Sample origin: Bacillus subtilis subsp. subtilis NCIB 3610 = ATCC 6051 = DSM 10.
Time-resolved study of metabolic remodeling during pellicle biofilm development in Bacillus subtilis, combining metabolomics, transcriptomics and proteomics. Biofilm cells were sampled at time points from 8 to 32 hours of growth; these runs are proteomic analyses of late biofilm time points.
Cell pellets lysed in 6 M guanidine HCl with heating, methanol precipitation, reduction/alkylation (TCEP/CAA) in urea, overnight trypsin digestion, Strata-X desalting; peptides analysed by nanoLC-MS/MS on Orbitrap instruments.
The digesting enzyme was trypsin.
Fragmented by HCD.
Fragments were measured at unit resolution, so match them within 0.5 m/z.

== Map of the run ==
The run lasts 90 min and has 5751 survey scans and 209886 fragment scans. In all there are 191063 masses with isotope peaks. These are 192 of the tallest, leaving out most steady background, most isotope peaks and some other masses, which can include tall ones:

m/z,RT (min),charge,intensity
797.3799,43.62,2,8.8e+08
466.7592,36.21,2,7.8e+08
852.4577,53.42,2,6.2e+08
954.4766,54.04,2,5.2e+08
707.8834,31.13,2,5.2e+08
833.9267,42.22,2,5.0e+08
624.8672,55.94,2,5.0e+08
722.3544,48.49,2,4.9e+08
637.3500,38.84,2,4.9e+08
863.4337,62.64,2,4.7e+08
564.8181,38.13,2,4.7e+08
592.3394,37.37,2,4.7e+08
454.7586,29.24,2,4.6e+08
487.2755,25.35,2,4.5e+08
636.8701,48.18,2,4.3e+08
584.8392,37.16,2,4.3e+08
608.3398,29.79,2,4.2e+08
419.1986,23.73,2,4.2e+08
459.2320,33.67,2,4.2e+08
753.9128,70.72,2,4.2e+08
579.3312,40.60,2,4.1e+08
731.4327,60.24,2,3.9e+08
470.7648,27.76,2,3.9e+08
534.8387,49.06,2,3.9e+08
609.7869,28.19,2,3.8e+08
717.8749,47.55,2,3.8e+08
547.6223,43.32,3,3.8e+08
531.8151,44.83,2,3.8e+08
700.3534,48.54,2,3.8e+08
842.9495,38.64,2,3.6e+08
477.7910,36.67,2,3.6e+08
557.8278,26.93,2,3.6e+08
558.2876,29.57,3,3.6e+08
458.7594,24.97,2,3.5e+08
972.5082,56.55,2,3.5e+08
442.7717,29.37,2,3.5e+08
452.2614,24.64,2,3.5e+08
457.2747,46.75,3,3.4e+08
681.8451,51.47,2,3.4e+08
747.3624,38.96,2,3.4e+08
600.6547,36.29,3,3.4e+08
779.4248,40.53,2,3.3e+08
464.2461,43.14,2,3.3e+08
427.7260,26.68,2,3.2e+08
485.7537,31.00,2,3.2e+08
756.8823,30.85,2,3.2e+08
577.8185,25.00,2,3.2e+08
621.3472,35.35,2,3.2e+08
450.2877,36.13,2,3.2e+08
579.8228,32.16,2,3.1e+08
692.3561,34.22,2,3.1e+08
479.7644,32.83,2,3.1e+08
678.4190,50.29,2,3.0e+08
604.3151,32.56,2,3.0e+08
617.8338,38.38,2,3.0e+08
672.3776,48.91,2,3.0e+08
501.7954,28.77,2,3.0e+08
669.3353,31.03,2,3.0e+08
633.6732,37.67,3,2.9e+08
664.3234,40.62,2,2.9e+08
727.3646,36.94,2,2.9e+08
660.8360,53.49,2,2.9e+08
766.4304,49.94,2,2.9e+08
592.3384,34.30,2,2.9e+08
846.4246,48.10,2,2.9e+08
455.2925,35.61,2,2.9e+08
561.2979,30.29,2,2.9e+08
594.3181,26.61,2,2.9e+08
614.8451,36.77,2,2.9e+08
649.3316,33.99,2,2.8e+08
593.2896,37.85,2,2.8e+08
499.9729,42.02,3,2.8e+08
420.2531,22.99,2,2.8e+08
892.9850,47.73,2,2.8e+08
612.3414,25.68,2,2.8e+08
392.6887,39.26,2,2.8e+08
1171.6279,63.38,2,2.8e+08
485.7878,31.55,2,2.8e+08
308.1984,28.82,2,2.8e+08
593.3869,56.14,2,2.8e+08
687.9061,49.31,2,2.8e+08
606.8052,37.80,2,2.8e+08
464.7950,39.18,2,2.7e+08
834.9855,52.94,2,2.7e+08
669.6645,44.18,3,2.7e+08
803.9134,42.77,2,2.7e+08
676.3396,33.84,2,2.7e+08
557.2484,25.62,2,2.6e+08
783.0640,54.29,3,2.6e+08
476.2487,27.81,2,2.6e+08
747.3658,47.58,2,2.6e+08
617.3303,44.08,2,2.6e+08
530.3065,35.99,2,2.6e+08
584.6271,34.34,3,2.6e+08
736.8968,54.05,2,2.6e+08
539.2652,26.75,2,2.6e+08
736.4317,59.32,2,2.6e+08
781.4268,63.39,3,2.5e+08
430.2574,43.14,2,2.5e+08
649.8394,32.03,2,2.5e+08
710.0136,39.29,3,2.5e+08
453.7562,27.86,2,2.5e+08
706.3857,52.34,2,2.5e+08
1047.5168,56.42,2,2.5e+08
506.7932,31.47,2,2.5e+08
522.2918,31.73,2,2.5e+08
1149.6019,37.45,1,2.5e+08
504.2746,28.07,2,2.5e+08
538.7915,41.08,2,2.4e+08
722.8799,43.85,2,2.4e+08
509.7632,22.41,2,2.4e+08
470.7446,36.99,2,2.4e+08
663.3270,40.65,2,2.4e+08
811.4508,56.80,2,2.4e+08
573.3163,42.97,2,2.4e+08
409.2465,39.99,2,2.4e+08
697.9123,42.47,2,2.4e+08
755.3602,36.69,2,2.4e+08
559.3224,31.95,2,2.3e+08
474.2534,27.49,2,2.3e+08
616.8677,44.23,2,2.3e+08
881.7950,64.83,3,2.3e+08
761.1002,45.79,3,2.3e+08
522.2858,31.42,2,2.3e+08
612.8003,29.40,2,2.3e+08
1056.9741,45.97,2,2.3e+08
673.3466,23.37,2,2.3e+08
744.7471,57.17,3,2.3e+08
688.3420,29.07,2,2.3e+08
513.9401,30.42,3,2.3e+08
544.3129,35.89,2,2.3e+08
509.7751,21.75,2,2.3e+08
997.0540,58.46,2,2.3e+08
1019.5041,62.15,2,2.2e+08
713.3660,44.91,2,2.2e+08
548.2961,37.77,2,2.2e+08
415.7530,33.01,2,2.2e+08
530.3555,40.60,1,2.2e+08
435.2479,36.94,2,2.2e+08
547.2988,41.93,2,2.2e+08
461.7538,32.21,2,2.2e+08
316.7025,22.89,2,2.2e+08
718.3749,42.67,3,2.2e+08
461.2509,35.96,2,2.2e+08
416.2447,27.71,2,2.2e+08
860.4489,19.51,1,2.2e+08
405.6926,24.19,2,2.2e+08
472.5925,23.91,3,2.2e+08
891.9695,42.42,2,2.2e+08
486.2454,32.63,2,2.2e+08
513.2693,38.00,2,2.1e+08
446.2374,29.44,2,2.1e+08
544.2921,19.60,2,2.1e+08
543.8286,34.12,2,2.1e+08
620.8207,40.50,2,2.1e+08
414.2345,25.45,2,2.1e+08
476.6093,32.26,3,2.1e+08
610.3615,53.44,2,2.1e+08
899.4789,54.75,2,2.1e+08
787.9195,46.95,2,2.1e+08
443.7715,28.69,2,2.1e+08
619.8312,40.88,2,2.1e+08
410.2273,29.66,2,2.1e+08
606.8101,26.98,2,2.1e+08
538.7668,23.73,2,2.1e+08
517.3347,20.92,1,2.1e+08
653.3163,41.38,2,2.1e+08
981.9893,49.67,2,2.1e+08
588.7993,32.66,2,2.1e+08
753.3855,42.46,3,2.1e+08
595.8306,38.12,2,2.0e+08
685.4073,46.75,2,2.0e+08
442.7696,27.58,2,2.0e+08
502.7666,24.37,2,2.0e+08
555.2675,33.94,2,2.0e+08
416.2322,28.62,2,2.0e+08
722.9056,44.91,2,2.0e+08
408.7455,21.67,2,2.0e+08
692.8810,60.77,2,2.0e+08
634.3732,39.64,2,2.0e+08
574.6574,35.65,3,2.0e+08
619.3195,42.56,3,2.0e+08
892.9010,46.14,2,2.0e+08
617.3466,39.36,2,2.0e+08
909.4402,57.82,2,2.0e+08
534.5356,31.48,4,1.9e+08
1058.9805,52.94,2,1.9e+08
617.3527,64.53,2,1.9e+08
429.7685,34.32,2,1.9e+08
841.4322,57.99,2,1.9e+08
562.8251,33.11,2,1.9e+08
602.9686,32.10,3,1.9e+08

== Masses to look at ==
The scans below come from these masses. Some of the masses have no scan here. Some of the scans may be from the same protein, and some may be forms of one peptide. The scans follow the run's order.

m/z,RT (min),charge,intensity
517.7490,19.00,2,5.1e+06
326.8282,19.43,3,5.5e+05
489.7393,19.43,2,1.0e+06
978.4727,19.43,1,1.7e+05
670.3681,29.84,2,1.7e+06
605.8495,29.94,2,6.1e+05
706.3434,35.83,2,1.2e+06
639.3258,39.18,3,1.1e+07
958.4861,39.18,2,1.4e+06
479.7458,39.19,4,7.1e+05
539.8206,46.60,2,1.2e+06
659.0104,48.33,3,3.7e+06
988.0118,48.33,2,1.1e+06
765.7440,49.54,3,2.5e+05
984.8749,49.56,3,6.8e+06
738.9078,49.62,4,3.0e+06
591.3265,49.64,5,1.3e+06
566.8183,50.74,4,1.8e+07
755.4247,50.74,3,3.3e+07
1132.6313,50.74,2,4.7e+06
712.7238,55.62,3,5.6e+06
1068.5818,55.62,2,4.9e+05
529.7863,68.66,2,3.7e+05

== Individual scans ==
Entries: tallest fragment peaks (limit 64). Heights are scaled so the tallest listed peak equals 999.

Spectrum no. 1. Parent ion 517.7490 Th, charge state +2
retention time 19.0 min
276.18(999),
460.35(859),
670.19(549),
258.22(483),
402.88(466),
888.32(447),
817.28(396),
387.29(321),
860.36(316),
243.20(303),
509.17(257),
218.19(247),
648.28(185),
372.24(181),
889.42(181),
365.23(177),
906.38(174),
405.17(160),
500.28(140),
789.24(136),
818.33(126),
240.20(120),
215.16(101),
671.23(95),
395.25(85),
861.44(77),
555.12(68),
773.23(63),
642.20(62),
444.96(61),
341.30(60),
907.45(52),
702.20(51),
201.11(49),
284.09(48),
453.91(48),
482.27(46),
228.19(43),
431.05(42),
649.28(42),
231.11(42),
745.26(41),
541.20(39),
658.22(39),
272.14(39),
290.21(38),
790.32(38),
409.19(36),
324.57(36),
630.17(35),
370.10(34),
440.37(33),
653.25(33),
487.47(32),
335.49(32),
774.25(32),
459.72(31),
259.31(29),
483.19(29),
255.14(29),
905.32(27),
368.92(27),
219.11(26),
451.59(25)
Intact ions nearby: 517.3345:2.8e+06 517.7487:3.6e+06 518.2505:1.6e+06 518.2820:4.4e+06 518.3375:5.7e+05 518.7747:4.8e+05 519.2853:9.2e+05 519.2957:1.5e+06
Annotated peaks: y(2) +AK at 218.19 | y(3) +F at 365.23 | y(5)^2 +GE at 276.18 | y(6) +P at 648.28 | y(7)^2 +R at 402.88 | y(8)^2 +D at 460.35 | b(2) +DD at 231.11 | b(3) +R at 387.29 | b(5) +PG at 541.20 | b(6) +E at 670.19 | b(7) +F at 817.28 | b(8) +A at 888.32 | y(2)-NH3 at 201.11 | b(3)-NH3 at 370.10 | b(6)-NH3 at 653.25 | a(6) at 642.20 | y(6) M+1 at 649.28 | b(6) M+1 at 671.23 | b(7) M+1 at 818.33 | b(8) M+1 at 889.42
Matches:
1. DDRPGEFAK [0.99]

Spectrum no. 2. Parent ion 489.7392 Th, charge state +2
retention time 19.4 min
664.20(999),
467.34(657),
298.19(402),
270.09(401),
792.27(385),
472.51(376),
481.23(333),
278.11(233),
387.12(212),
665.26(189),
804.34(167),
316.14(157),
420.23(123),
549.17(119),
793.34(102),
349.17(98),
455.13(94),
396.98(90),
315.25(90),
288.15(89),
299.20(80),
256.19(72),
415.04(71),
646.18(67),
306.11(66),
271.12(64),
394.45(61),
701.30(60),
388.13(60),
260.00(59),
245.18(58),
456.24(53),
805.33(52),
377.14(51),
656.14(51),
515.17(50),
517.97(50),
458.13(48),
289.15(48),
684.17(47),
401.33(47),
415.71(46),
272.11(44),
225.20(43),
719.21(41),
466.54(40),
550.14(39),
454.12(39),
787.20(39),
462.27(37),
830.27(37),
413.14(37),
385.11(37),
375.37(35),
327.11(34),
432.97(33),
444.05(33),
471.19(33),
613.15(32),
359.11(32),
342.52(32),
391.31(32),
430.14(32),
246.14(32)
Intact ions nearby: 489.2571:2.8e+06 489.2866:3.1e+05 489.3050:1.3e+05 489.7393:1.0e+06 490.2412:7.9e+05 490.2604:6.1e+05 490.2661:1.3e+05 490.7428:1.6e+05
Annotated peaks: y(2) +MK at 278.11 | y(3) +A at 349.17 | y(4) +A at 420.23 | y(5) +E at 549.17 | y(6) +D at 664.20 | y(7) +K at 792.27 | y(7)^2 at 396.98 | b(2) +WK at 315.25 | b(3) +D at 430.14 | b(6) +EAA at 701.30 | y(6)-H2O at 646.18 | b(2)-NH3 at 298.19 | b(3)-NH3 at 413.14 | b(5)-NH3 at 613.15 | b(6)-NH3 at 684.17 | a(7) at 804.34 | y(5) M+1 at 550.14 | y(6) M+1 at 665.26 | y(7) M+1 at 793.34
Matches:
1. WKDEAAMK [0.99]

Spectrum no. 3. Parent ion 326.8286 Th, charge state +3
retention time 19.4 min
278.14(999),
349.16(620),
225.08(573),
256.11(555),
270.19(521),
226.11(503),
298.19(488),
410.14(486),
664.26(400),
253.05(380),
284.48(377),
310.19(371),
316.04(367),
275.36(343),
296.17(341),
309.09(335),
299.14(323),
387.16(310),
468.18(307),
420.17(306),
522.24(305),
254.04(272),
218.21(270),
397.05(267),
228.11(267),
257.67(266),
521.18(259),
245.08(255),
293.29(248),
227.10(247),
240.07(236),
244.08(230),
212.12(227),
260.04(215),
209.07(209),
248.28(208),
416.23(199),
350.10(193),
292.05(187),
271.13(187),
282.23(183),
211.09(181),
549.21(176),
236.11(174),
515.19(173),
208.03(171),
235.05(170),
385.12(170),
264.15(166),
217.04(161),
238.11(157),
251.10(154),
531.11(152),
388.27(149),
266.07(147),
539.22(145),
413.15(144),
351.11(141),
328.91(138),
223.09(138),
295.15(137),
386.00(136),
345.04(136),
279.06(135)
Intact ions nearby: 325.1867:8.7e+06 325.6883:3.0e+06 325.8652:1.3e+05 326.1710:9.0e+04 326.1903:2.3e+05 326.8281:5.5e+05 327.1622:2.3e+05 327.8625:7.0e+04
Same neutral mass as scan 2, at another charge and at about the same time. Recurring here: that scan's y(2), y(3), y(4), y(5) and y(6).
Annotated peaks: y(2) +MK at 278.14 | y(3) +A at 349.16 | y(4) +A at 420.17 | y(5) +E at 549.21 | y(5)^2 at 275.36 | y(6) +D at 664.26 | b(5)^2 at 316.04 | y(3) M+1 at 350.10
Matches:
1. WKDEAAMK [0.99]

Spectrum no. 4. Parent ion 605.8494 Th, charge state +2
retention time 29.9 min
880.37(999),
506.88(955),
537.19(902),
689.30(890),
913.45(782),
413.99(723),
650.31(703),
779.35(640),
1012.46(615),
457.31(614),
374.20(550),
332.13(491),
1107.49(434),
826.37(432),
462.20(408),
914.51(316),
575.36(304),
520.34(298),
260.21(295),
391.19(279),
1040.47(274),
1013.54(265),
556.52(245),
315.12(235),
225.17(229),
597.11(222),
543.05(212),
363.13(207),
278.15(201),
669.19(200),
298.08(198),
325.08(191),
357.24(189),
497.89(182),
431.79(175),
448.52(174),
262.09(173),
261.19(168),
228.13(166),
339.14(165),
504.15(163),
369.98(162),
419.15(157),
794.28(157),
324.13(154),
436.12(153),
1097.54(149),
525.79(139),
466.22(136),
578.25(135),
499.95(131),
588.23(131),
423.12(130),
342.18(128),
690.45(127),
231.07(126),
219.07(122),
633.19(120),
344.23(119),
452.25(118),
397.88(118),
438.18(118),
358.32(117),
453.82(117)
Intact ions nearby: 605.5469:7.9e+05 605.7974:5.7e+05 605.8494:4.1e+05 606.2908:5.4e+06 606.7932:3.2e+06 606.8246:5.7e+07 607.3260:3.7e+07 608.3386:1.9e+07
Annotated peaks: y(2) +SR at 262.09 | y(3) +T at 363.13 | y(4) +V at 462.20 | y(5) +I at 575.36 | y(6) +N at 689.30 | y(7) +H at 826.37 | y(7)^2 at 413.99 | y(8) +S at 913.45 | y(8)^2 at 457.31 | y(9) +V at 1012.46 | y(9)^2 at 506.88 | y(10)^2 +V at 556.52 | b(3) +VVV at 298.08 | b(5)-H2O at 504.15 | a(4) at 357.24 | y(6) M+1 at 690.45 | y(8) M+1 at 914.51 | y(9) M+1 at 1013.54
Matches:
1. VVVSHNIVTSR [0.99]

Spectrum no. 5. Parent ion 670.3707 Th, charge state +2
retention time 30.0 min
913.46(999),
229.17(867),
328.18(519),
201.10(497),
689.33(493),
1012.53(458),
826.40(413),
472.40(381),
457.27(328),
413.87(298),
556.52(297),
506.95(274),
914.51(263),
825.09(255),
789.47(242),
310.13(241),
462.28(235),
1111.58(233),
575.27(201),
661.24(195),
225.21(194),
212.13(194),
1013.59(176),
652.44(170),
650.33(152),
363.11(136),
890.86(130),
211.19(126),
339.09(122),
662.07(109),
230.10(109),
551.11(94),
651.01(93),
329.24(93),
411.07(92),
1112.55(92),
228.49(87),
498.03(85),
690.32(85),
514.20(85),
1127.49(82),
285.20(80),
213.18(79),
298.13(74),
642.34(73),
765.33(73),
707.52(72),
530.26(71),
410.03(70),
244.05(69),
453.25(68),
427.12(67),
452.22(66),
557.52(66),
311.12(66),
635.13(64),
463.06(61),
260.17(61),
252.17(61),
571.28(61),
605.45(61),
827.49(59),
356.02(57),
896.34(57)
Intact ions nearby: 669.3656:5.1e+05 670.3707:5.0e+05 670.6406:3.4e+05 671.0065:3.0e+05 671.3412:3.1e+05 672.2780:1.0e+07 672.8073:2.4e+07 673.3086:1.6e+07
Against scan 4, this peptide measures about 129.04 Da heavier. Recurring here: that scan's y(6), y(7), y(7)^2, y(8), y(8)^2, y(9), y(9)^2 and y(10)^2. Shifted by that mass: that scan's b(3) to 427.12 (b(4) here).
Annotated peaks: y(3) +TSR at 363.11 | y(4) +V at 462.28 | y(5) +I at 575.27 | y(6) +N at 689.33 | y(7) +H at 826.40 | y(7)^2 at 413.87 | y(8) +S at 913.46 | y(8)^2 at 457.27 | y(9) +V at 1012.53 | y(9)^2 at 506.95 | y(10) +V at 1111.58 | y(10)^2 at 556.52 | b(2) +EV at 229.17 | b(3) +V at 328.18 | b(4) +V at 427.12 | b(5) +S at 514.20 | b(7) +HN at 765.33 | y(2)-H2O at 244.05 | y(8)-NH3 at 896.34 | b(2)-H2O at 211.19 | b(3)-H2O at 310.13 | a(2) at 201.10 | prec-H2O^2 at 661.24 | y(6) M+1 at 690.32 | y(7) M+1 at 827.49 | y(8) M+1 at 914.51 | y(9) M+1 at 1013.59 | y(10) M+1 at 1112.55
Matches:
1. EVVVSHNIVTSR [0.99]

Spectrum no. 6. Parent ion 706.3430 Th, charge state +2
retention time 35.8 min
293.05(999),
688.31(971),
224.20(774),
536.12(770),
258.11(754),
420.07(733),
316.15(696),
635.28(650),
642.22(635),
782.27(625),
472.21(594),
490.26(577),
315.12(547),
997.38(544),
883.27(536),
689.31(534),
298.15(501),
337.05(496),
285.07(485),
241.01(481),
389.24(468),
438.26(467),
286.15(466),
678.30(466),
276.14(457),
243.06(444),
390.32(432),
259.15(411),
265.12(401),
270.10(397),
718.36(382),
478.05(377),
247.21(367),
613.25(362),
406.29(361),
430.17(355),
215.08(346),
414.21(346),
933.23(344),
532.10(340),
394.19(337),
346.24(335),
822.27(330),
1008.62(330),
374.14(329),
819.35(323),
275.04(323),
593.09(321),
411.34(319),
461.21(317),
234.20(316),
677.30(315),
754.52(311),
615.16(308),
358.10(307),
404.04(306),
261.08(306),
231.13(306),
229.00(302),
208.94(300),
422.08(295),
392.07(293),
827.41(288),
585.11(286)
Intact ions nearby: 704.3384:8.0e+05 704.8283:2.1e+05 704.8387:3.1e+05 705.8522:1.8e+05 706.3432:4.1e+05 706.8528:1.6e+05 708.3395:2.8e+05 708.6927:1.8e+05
Annotated peaks: y(2) +EK at 276.14 | y(3) +L at 389.24 | y(4) +M[Oxidation] at 536.12 | y(5) +V at 635.28 | y(6) +F at 782.27 | y(6)^2 at 392.07 | y(7) +T at 883.27 | y(8) +N at 997.38 | a(3) at 258.11
Matches:
1. VGEENTFVM[Oxidation]LEK [0.99]

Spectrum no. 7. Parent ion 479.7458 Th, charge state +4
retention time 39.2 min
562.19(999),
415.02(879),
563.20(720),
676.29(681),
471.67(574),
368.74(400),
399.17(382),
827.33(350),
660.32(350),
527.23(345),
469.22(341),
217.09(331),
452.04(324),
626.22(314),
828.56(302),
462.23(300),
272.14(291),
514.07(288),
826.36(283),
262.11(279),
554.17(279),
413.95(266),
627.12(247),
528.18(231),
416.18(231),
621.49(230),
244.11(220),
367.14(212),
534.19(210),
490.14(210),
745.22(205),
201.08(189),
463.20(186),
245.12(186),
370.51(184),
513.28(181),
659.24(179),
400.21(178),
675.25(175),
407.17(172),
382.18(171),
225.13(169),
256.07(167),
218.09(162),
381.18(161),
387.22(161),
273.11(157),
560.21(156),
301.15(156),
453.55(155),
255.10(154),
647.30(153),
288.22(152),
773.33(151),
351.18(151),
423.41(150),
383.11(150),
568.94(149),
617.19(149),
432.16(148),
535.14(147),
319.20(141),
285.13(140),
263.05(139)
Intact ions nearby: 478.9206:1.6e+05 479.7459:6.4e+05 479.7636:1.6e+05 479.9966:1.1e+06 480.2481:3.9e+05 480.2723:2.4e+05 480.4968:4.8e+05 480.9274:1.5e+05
Annotated peaks: y(2) +SR at 262.11 | y(3) +H at 399.17 | y(4) +Q at 527.23 | y(5) +V at 626.22 | y(7) +SL at 826.36 | y(9)^2 +AQ at 513.28 | y(11)^2 +SE at 621.49 | b(4) at 562.19 | b(5) +L at 675.25 | y(2)-H2O at 244.11 | y(3)-H2O at 381.18 | a(4) at 534.19 | a(5) at 647.30
Matches:
1. REEFLSEAQSLVQHSR [0.99]

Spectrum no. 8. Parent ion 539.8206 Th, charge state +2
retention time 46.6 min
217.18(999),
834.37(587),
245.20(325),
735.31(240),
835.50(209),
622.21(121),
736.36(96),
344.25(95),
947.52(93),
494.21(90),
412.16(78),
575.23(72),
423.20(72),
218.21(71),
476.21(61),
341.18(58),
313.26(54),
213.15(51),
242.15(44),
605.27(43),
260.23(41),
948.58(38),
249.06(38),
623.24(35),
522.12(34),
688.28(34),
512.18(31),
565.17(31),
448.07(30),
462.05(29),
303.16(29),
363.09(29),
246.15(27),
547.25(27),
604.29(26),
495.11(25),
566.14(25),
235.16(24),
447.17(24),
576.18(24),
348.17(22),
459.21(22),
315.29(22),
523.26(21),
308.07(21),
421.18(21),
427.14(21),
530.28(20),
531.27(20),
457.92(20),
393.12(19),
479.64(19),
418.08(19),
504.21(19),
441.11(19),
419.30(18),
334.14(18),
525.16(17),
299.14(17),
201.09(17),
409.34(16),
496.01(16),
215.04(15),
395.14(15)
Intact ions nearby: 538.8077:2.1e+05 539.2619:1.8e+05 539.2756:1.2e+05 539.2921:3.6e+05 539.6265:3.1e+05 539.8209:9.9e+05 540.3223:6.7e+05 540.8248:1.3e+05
Annotated peaks: y(2) +IK at 260.23 | y(3) +Y at 423.20 | y(4) +A at 494.21 | y(5) +Q at 622.21 | y(6) +L at 735.31 | y(7) +V at 834.37 | y(8) +I at 947.52 | b(2) +MI at 245.20 | b(3) +V at 344.25 | y(2)-H2O at 242.15 | y(5)-NH3 at 605.27 | a(2) at 217.18 | y(4) M+1 at 495.11 | y(5) M+1 at 623.24 | y(6) M+1 at 736.36 | y(7) M+1 at 835.50 | y(8) M+1 at 948.58
Matches:
1. MIVLQAYIK [0.99]

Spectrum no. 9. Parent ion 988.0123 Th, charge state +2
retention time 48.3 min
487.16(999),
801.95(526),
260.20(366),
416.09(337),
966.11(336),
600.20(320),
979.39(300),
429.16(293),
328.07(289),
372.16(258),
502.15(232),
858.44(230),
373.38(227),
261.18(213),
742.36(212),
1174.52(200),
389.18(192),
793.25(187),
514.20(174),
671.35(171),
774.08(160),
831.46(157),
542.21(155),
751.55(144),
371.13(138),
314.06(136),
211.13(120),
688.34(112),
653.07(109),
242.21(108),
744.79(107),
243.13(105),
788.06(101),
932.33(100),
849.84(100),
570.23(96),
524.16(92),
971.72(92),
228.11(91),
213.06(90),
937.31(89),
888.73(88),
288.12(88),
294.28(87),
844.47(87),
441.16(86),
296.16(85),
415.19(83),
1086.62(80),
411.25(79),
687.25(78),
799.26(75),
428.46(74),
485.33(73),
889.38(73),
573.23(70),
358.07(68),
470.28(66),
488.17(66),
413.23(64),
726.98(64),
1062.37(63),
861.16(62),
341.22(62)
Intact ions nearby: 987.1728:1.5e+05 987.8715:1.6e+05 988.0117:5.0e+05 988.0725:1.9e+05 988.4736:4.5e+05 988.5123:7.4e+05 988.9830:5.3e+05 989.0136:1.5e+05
Annotated peaks: y(2) +LK at 260.20 | y(9) at 1086.62 | y(11)^2 +AF at 653.07 | y(13)^2 +LE at 774.08 | y(14)^2 +D at 831.46 | b(3) +TPD at 314.06 | b(4) +D at 429.16 | b(5) +L at 542.21 | b(6) +E at 671.35 | b(7) +A at 742.36 | b(8) +F at 889.38 | b(12)^2 at 688.34 | b(14)^2 +LN at 801.95 | b(15)^2 +L at 858.44 | y(2)-H2O at 242.21 | y(4)-NH3 at 470.28 | b(3)-H2O at 296.16 | b(4)-H2O at 411.25 | b(5)-H2O at 524.16 | a(5) at 514.20 | y(4) or y(8)^2 at 487.16 | prec-H2O^2 at 979.39
Matches:
1. TPDDLEAFNRESLNLLK [0.99]

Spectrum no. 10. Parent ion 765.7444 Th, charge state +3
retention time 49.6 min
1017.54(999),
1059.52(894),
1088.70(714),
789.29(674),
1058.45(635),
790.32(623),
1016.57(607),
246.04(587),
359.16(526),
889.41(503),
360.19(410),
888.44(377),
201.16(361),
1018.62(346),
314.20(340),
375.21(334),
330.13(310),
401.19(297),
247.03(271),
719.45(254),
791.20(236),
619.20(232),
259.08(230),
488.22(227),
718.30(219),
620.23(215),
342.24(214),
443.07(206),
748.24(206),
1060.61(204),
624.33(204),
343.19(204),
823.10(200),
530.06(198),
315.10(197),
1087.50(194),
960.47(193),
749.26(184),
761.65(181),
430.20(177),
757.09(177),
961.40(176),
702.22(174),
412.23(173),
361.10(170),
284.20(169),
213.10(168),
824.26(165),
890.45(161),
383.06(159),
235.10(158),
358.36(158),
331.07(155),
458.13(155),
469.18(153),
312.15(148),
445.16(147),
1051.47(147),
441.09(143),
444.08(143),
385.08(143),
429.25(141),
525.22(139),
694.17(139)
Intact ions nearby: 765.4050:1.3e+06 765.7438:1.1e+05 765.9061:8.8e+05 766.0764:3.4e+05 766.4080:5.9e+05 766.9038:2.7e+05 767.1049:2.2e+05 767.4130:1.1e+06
Annotated peaks: y(2) +VK at 246.04 | y(4) +SP at 430.20 | y(9) at 1051.47 | b(5) at 525.22 | b(6) +V at 624.33 | b(18)-H2O^2 at 1016.57
Matches:
1. KIAVLVTDQFEDIEYTSPVK [0.90]

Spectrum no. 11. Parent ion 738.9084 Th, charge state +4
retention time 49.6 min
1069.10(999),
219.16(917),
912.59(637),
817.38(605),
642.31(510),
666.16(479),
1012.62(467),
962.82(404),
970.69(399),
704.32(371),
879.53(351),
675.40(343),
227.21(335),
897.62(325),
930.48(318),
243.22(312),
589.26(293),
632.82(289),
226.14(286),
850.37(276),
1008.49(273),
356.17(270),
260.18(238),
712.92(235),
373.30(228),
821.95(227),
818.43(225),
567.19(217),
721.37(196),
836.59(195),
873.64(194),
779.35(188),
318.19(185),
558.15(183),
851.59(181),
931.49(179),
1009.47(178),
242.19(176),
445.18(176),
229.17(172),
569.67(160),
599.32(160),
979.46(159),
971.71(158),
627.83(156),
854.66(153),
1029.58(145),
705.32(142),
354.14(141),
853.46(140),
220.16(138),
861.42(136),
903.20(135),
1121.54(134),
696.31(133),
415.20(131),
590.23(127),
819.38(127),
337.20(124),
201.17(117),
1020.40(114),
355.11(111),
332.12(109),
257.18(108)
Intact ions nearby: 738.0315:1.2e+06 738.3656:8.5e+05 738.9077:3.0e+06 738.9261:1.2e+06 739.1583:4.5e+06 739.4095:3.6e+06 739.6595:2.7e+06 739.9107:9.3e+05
Annotated peaks: y(2) +LK at 260.18 | y(3) +L at 373.30 | y(5) +TD at 589.26 | y(6) +D at 704.32 | y(8) +LI at 930.48 | y(9) +V at 1029.58 | y(11)^2 +PQ at 627.83 | y(15)^2 at 861.42 | y(17)^2 +FA at 970.69 | y(23)^3 at 879.53 | b(2) +AF at 219.16 | b(3) +V at 318.19 | b(15)^2 at 850.37 | b(17)^2 +PQ at 962.82 | b(17)^3 at 642.31 | y(3)-NH3 at 356.17 | y(19)^3 or b(19)^3 at 712.92 | y(7) or b(7) at 817.38 | y(5) M+1 at 590.23 | y(6) M+1 at 705.32 | y(8) M+1 at 931.49
Matches:
1. AFVENKKPVFAIC[Carbamidomethyl]HGPQVLIDTDLLK [0.99]

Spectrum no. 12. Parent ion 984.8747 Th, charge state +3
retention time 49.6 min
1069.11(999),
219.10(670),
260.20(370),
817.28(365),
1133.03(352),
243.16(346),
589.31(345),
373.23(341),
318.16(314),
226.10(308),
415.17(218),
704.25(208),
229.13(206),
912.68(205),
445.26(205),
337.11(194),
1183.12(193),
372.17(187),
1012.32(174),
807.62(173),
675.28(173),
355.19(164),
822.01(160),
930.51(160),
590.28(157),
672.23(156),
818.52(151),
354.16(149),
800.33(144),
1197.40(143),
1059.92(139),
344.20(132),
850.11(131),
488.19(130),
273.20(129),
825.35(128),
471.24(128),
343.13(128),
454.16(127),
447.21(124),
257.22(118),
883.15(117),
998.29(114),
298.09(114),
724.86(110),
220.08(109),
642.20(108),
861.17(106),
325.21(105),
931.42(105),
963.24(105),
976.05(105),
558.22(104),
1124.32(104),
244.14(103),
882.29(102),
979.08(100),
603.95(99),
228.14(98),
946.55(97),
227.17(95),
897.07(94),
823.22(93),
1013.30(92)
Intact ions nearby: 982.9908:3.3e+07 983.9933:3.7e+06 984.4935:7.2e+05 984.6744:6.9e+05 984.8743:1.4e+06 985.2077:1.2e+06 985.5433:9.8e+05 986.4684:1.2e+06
Same neutral mass as scan 11, in a different charge state and at about the same time. Shared peaks include scan 11's b(2), b(3), b(15)^2, y(2), y(3), y(5), y(6) and y(8).
Annotated peaks: y(2) +LK at 260.20 | y(3) +L at 373.23 | y(4) +D at 488.19 | y(5) +T at 589.31 | y(6) +D at 704.25 | y(8) +LI at 930.51 | y(13)^2 at 724.86 | y(16)^2 +AIC[Carbamidomethyl] at 897.07 | y(20)^2 at 1133.03 | b(2) +AF at 219.10 | b(3) +V at 318.16 | b(4) +E at 447.21 | b(15)^2 at 850.11 | b(18)^2 +PQV at 1012.32 | b(21)^2 +LID at 1183.12 | y(2)-NH3 at 243.16 | y(3)-H2O at 355.19 | y(4)-NH3 at 471.24 | b(7)-NH3 or y(7)-NH3 at 800.33 | y(7) or b(7) at 817.28 | prec-H2O^3 at 979.08 | y(5) M+1 at 590.28 | y(8) M+1 at 931.42
Matches:
1. AFVENKKPVFAIC[Carbamidomethyl]HGPQVLIDTDLLK [0.99]

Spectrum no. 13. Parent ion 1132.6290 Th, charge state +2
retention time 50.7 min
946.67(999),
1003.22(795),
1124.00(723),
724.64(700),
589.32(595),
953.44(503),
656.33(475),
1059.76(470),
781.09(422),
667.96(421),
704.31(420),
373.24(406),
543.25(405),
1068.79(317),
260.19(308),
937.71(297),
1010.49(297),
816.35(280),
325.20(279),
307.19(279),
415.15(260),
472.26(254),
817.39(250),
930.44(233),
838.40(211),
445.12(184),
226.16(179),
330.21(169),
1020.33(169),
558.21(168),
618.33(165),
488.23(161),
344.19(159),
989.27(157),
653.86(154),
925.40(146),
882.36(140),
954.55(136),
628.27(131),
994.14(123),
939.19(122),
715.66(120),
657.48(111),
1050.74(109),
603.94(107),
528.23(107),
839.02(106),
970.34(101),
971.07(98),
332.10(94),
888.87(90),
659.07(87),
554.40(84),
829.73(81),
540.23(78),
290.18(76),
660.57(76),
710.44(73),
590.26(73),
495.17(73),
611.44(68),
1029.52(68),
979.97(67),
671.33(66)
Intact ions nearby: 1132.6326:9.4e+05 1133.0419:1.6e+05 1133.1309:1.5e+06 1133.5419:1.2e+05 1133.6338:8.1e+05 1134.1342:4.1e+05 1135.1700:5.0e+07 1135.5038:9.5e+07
Relative to scan 12, the neutral mass is about 688.36 Da lighter. The peaks in common include scan 12's y(2), y(3), y(4), y(5), y(6) and y(8). Moved by the same mass, divided by the ion's charge: that scan's b(18)^2 to 667.96 (b(12)^2 here).
Annotated peaks: y(2) +LK at 260.19 | y(3) +L at 373.24 | y(4) +D at 488.23 | y(5) +T at 589.32 | y(6) +D at 704.31 | y(7) +I at 817.39 | y(8) +L at 930.44 | y(9) +V at 1029.52 | y(19)^2 at 1068.79 | b(2) +KP at 226.16 | b(3) +V at 325.20 | b(4) +F at 472.26 | b(5) +A at 543.25 | b(6) +I at 656.33 | b(7) +C[Carbamidomethyl] at 816.35 | b(8) +H at 953.44 | b(9) +G at 1010.49 | b(10)^2 +P at 554.40 | b(12)^2 +QV at 667.96 | b(14)^2 +LI at 781.09 | b(15)^2 +D at 838.40 | b(17)^2 +TD at 946.67 | b(18)^2 +L at 1003.22 | b(3)-H2O at 307.19 | a(8) at 925.40 | a(6) or y(11)^2 at 628.27 | b(19)^2 or y(19)-H2O^2 at 1059.76 | prec-H2O^2 at 1124.00 | y(5) M+1 at 590.26 | b(6) M+1 at 657.48 | b(8) M+1 at 954.55
Matches:
1. KPVFAIC[Carbamidomethyl]HGPQVLIDTDLLK [0.99]

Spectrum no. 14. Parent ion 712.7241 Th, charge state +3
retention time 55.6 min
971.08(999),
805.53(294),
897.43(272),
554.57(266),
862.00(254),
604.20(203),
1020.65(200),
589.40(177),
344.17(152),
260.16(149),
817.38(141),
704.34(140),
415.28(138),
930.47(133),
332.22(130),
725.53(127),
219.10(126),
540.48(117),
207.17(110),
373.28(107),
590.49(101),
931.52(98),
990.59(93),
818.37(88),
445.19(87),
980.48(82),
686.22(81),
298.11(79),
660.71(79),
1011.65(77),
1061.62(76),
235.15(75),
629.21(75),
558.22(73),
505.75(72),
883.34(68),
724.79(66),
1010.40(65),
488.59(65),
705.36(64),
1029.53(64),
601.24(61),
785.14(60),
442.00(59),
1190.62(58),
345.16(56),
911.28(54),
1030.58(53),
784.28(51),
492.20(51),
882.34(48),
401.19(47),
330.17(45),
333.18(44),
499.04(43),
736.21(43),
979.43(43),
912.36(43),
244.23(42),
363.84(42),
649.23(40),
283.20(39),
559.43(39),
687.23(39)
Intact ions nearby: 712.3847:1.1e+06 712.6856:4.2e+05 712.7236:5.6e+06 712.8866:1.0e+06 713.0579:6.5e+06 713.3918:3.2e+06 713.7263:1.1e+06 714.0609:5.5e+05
Against scan 13, the neutral mass is about 128.09 Da lighter. Shared peaks include that scan's y(2), y(3), y(5), y(6), y(7), y(8) and y(9). Moved by the same mass, divided by the ion's charge: scan 13's b(4) to 344.17 (b(3) here), b(5) to 415.28 (b(4) here), b(12)^2 to 604.20 (b(11)^2 here).
Annotated peaks: y(2) +LK at 260.16 | y(3) +L at 373.28 | y(5) +TD at 589.40 | y(6) +D at 704.34 | y(7) +I at 817.38 | y(8) +L at 930.47 | y(9) +V at 1029.53 | y(13)^2 at 724.79 | y(16)^2 +AIC[Carbamidomethyl] at 897.43 | b(3) +PVF at 344.17 | b(4) +A at 415.28 | b(9) at 979.43 | b(10)^2 +Q at 554.57 | b(11)^2 +V at 604.20 | y(6) M+1 at 705.36 | y(7) M+1 at 818.37 | y(8) M+1 at 931.52 | y(9) M+1 at 1030.58
Matches:
1. PVFAIC[Carbamidomethyl]HGPQVLIDTDLLK [0.99]

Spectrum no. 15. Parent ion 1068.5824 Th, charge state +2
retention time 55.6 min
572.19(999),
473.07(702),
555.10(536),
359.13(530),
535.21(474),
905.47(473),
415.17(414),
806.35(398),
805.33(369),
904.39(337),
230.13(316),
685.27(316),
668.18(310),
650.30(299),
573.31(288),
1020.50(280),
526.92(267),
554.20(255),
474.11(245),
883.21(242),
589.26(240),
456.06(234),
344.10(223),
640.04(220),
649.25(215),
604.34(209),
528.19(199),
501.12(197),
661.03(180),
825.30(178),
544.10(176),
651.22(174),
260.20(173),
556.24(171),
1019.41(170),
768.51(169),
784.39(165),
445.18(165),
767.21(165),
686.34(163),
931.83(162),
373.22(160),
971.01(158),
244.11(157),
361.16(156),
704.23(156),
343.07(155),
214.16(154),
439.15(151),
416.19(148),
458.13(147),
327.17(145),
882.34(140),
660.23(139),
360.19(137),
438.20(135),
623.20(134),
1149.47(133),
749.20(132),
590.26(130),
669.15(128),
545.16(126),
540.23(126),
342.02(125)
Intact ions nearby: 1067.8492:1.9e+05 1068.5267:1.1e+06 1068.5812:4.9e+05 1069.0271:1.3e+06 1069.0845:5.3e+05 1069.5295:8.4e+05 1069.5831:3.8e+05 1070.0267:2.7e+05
Same neutral mass as scan 14, in a different charge state and at about the same time. Shared peaks include scan 14's b(3), b(4), y(2), y(3), y(5) and y(6).
Annotated peaks: y(2) +LK at 260.20 | y(3) +L at 373.22 | y(5) +TD at 589.26 | y(6) +D at 704.23 | y(14)^2 at 805.33 | b(3) +PVF at 344.10 | b(4) +A at 415.17 | b(5) +I at 528.19 | b(7) +C[Carbamidomethyl]H at 825.30 | b(8) +G at 882.34 | a(6) or b(12)^2 at 660.23 | b(4) M+1 at 416.19
Matches:
1. PVFAIC[Carbamidomethyl]HGPQVLIDTDLLK [0.99]

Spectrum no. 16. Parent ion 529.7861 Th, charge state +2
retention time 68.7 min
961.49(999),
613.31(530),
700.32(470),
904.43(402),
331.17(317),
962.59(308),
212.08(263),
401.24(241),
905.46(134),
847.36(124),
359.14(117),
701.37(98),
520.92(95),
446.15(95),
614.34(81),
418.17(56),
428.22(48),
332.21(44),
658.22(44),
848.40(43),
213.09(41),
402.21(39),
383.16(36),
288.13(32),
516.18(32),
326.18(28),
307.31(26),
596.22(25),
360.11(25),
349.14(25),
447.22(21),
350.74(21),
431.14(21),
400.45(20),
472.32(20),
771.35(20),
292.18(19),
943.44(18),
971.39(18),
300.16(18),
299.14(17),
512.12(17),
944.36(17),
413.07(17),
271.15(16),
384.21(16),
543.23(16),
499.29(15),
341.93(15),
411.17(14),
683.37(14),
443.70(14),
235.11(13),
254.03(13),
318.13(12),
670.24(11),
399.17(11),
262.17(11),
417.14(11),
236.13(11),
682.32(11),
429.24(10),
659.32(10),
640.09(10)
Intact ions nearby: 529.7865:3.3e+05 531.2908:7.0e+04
Annotated peaks: y(2) +LR at 288.13 | y(3) +L at 401.24 | y(4) +D at 516.18 | y(5) +P at 613.31 | y(5)^2 at 307.31 | y(6) +S at 700.32 | y(6)^2 at 350.74 | y(7) +F at 847.36 | y(8) +G at 904.43 | y(9) +G at 961.49 | b(3) +PGG at 212.08 | b(4) +F at 359.14 | b(5) +S at 446.15 | b(7) +PD at 658.22 | y(3)-H2O at 383.16 | y(5)-NH3 at 596.22 | y(9)-H2O^2 at 472.32 | b(5)-H2O at 428.22 | a(4) at 331.17 | a(5) at 418.17 | prec-H2O^2 at 520.92 | b(4) M+1 at 360.11 | y(3) M+1 at 402.21 | b(5)-H2O M+1 at 429.24 | b(5) M+1 at 447.22 | y(5) M+1 at 614.34 | b(7) M+1 at 659.32 | y(6) M+1 at 701.37 | y(7) M+1 at 848.40 | y(8) M+1 at 905.46 | y(9) M+1 at 962.59
Matches:
1. PGGFSPDLLR [0.99]

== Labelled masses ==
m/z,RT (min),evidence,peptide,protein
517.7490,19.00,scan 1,DDRPGEFAK,yraA
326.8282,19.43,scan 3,WKDEAAMK,ycnE
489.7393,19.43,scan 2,WKDEAAMK,ycnE
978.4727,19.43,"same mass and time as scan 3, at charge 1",WKDEAAMK,ycnE
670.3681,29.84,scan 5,EVVVSHNIVTSR,yraA
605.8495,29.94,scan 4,VVVSHNIVTSR,yraA
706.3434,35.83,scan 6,VGEENTFVM[Oxidation]LEK,ycnE
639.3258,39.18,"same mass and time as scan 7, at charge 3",REEFLSEAQSLVQHSR,ycnE
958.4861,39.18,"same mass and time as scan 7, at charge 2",REEFLSEAQSLVQHSR,ycnE
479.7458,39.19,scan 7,REEFLSEAQSLVQHSR,ycnE
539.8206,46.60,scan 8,MIVLQAYIK,ycnE
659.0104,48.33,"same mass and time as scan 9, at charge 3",TPDDLEAFNRESLNLLK,yraA
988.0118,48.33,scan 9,TPDDLEAFNRESLNLLK,yraA
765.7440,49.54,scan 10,KIAVLVTDQFEDIEYTSPVK,yraA
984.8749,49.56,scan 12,AFVENKKPVFAIC[Carbamidomethyl]HGPQVLIDTDLLK,yraA
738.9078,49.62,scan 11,AFVENKKPVFAIC[Carbamidomethyl]HGPQVLIDTDLLK,yraA
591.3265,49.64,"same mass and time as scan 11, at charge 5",AFVENKKPVFAIC[Carbamidomethyl]HGPQVLIDTDLLK,yraA
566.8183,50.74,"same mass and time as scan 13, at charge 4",KPVFAIC[Carbamidomethyl]HGPQVLIDTDLLK,yraA
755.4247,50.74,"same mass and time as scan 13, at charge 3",KPVFAIC[Carbamidomethyl]HGPQVLIDTDLLK,yraA
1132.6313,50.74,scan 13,KPVFAIC[Carbamidomethyl]HGPQVLIDTDLLK,yraA
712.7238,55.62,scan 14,PVFAIC[Carbamidomethyl]HGPQVLIDTDLLK,yraA
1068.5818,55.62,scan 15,PVFAIC[Carbamidomethyl]HGPQVLIDTDLLK,yraA
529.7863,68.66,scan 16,PGGFSPDLLR,yraA

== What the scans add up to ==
- Scans 1, 4, 5, 9, 10, 11, 12, 13, 14, 15 and 16: 9 peptides of Putative cysteine protease YraA (yraA, O06006). These scans cover residues 4-23, 71-80, 82-116 and 141-169 of its 169 residues.
- Scans 2, 3, 6, 7 and 8: 4 peptides of Putative monooxygenase YcnE (ycnE, P94425). These scans cover residues 1-9, 15-30 and 44-63 of its 95 residues.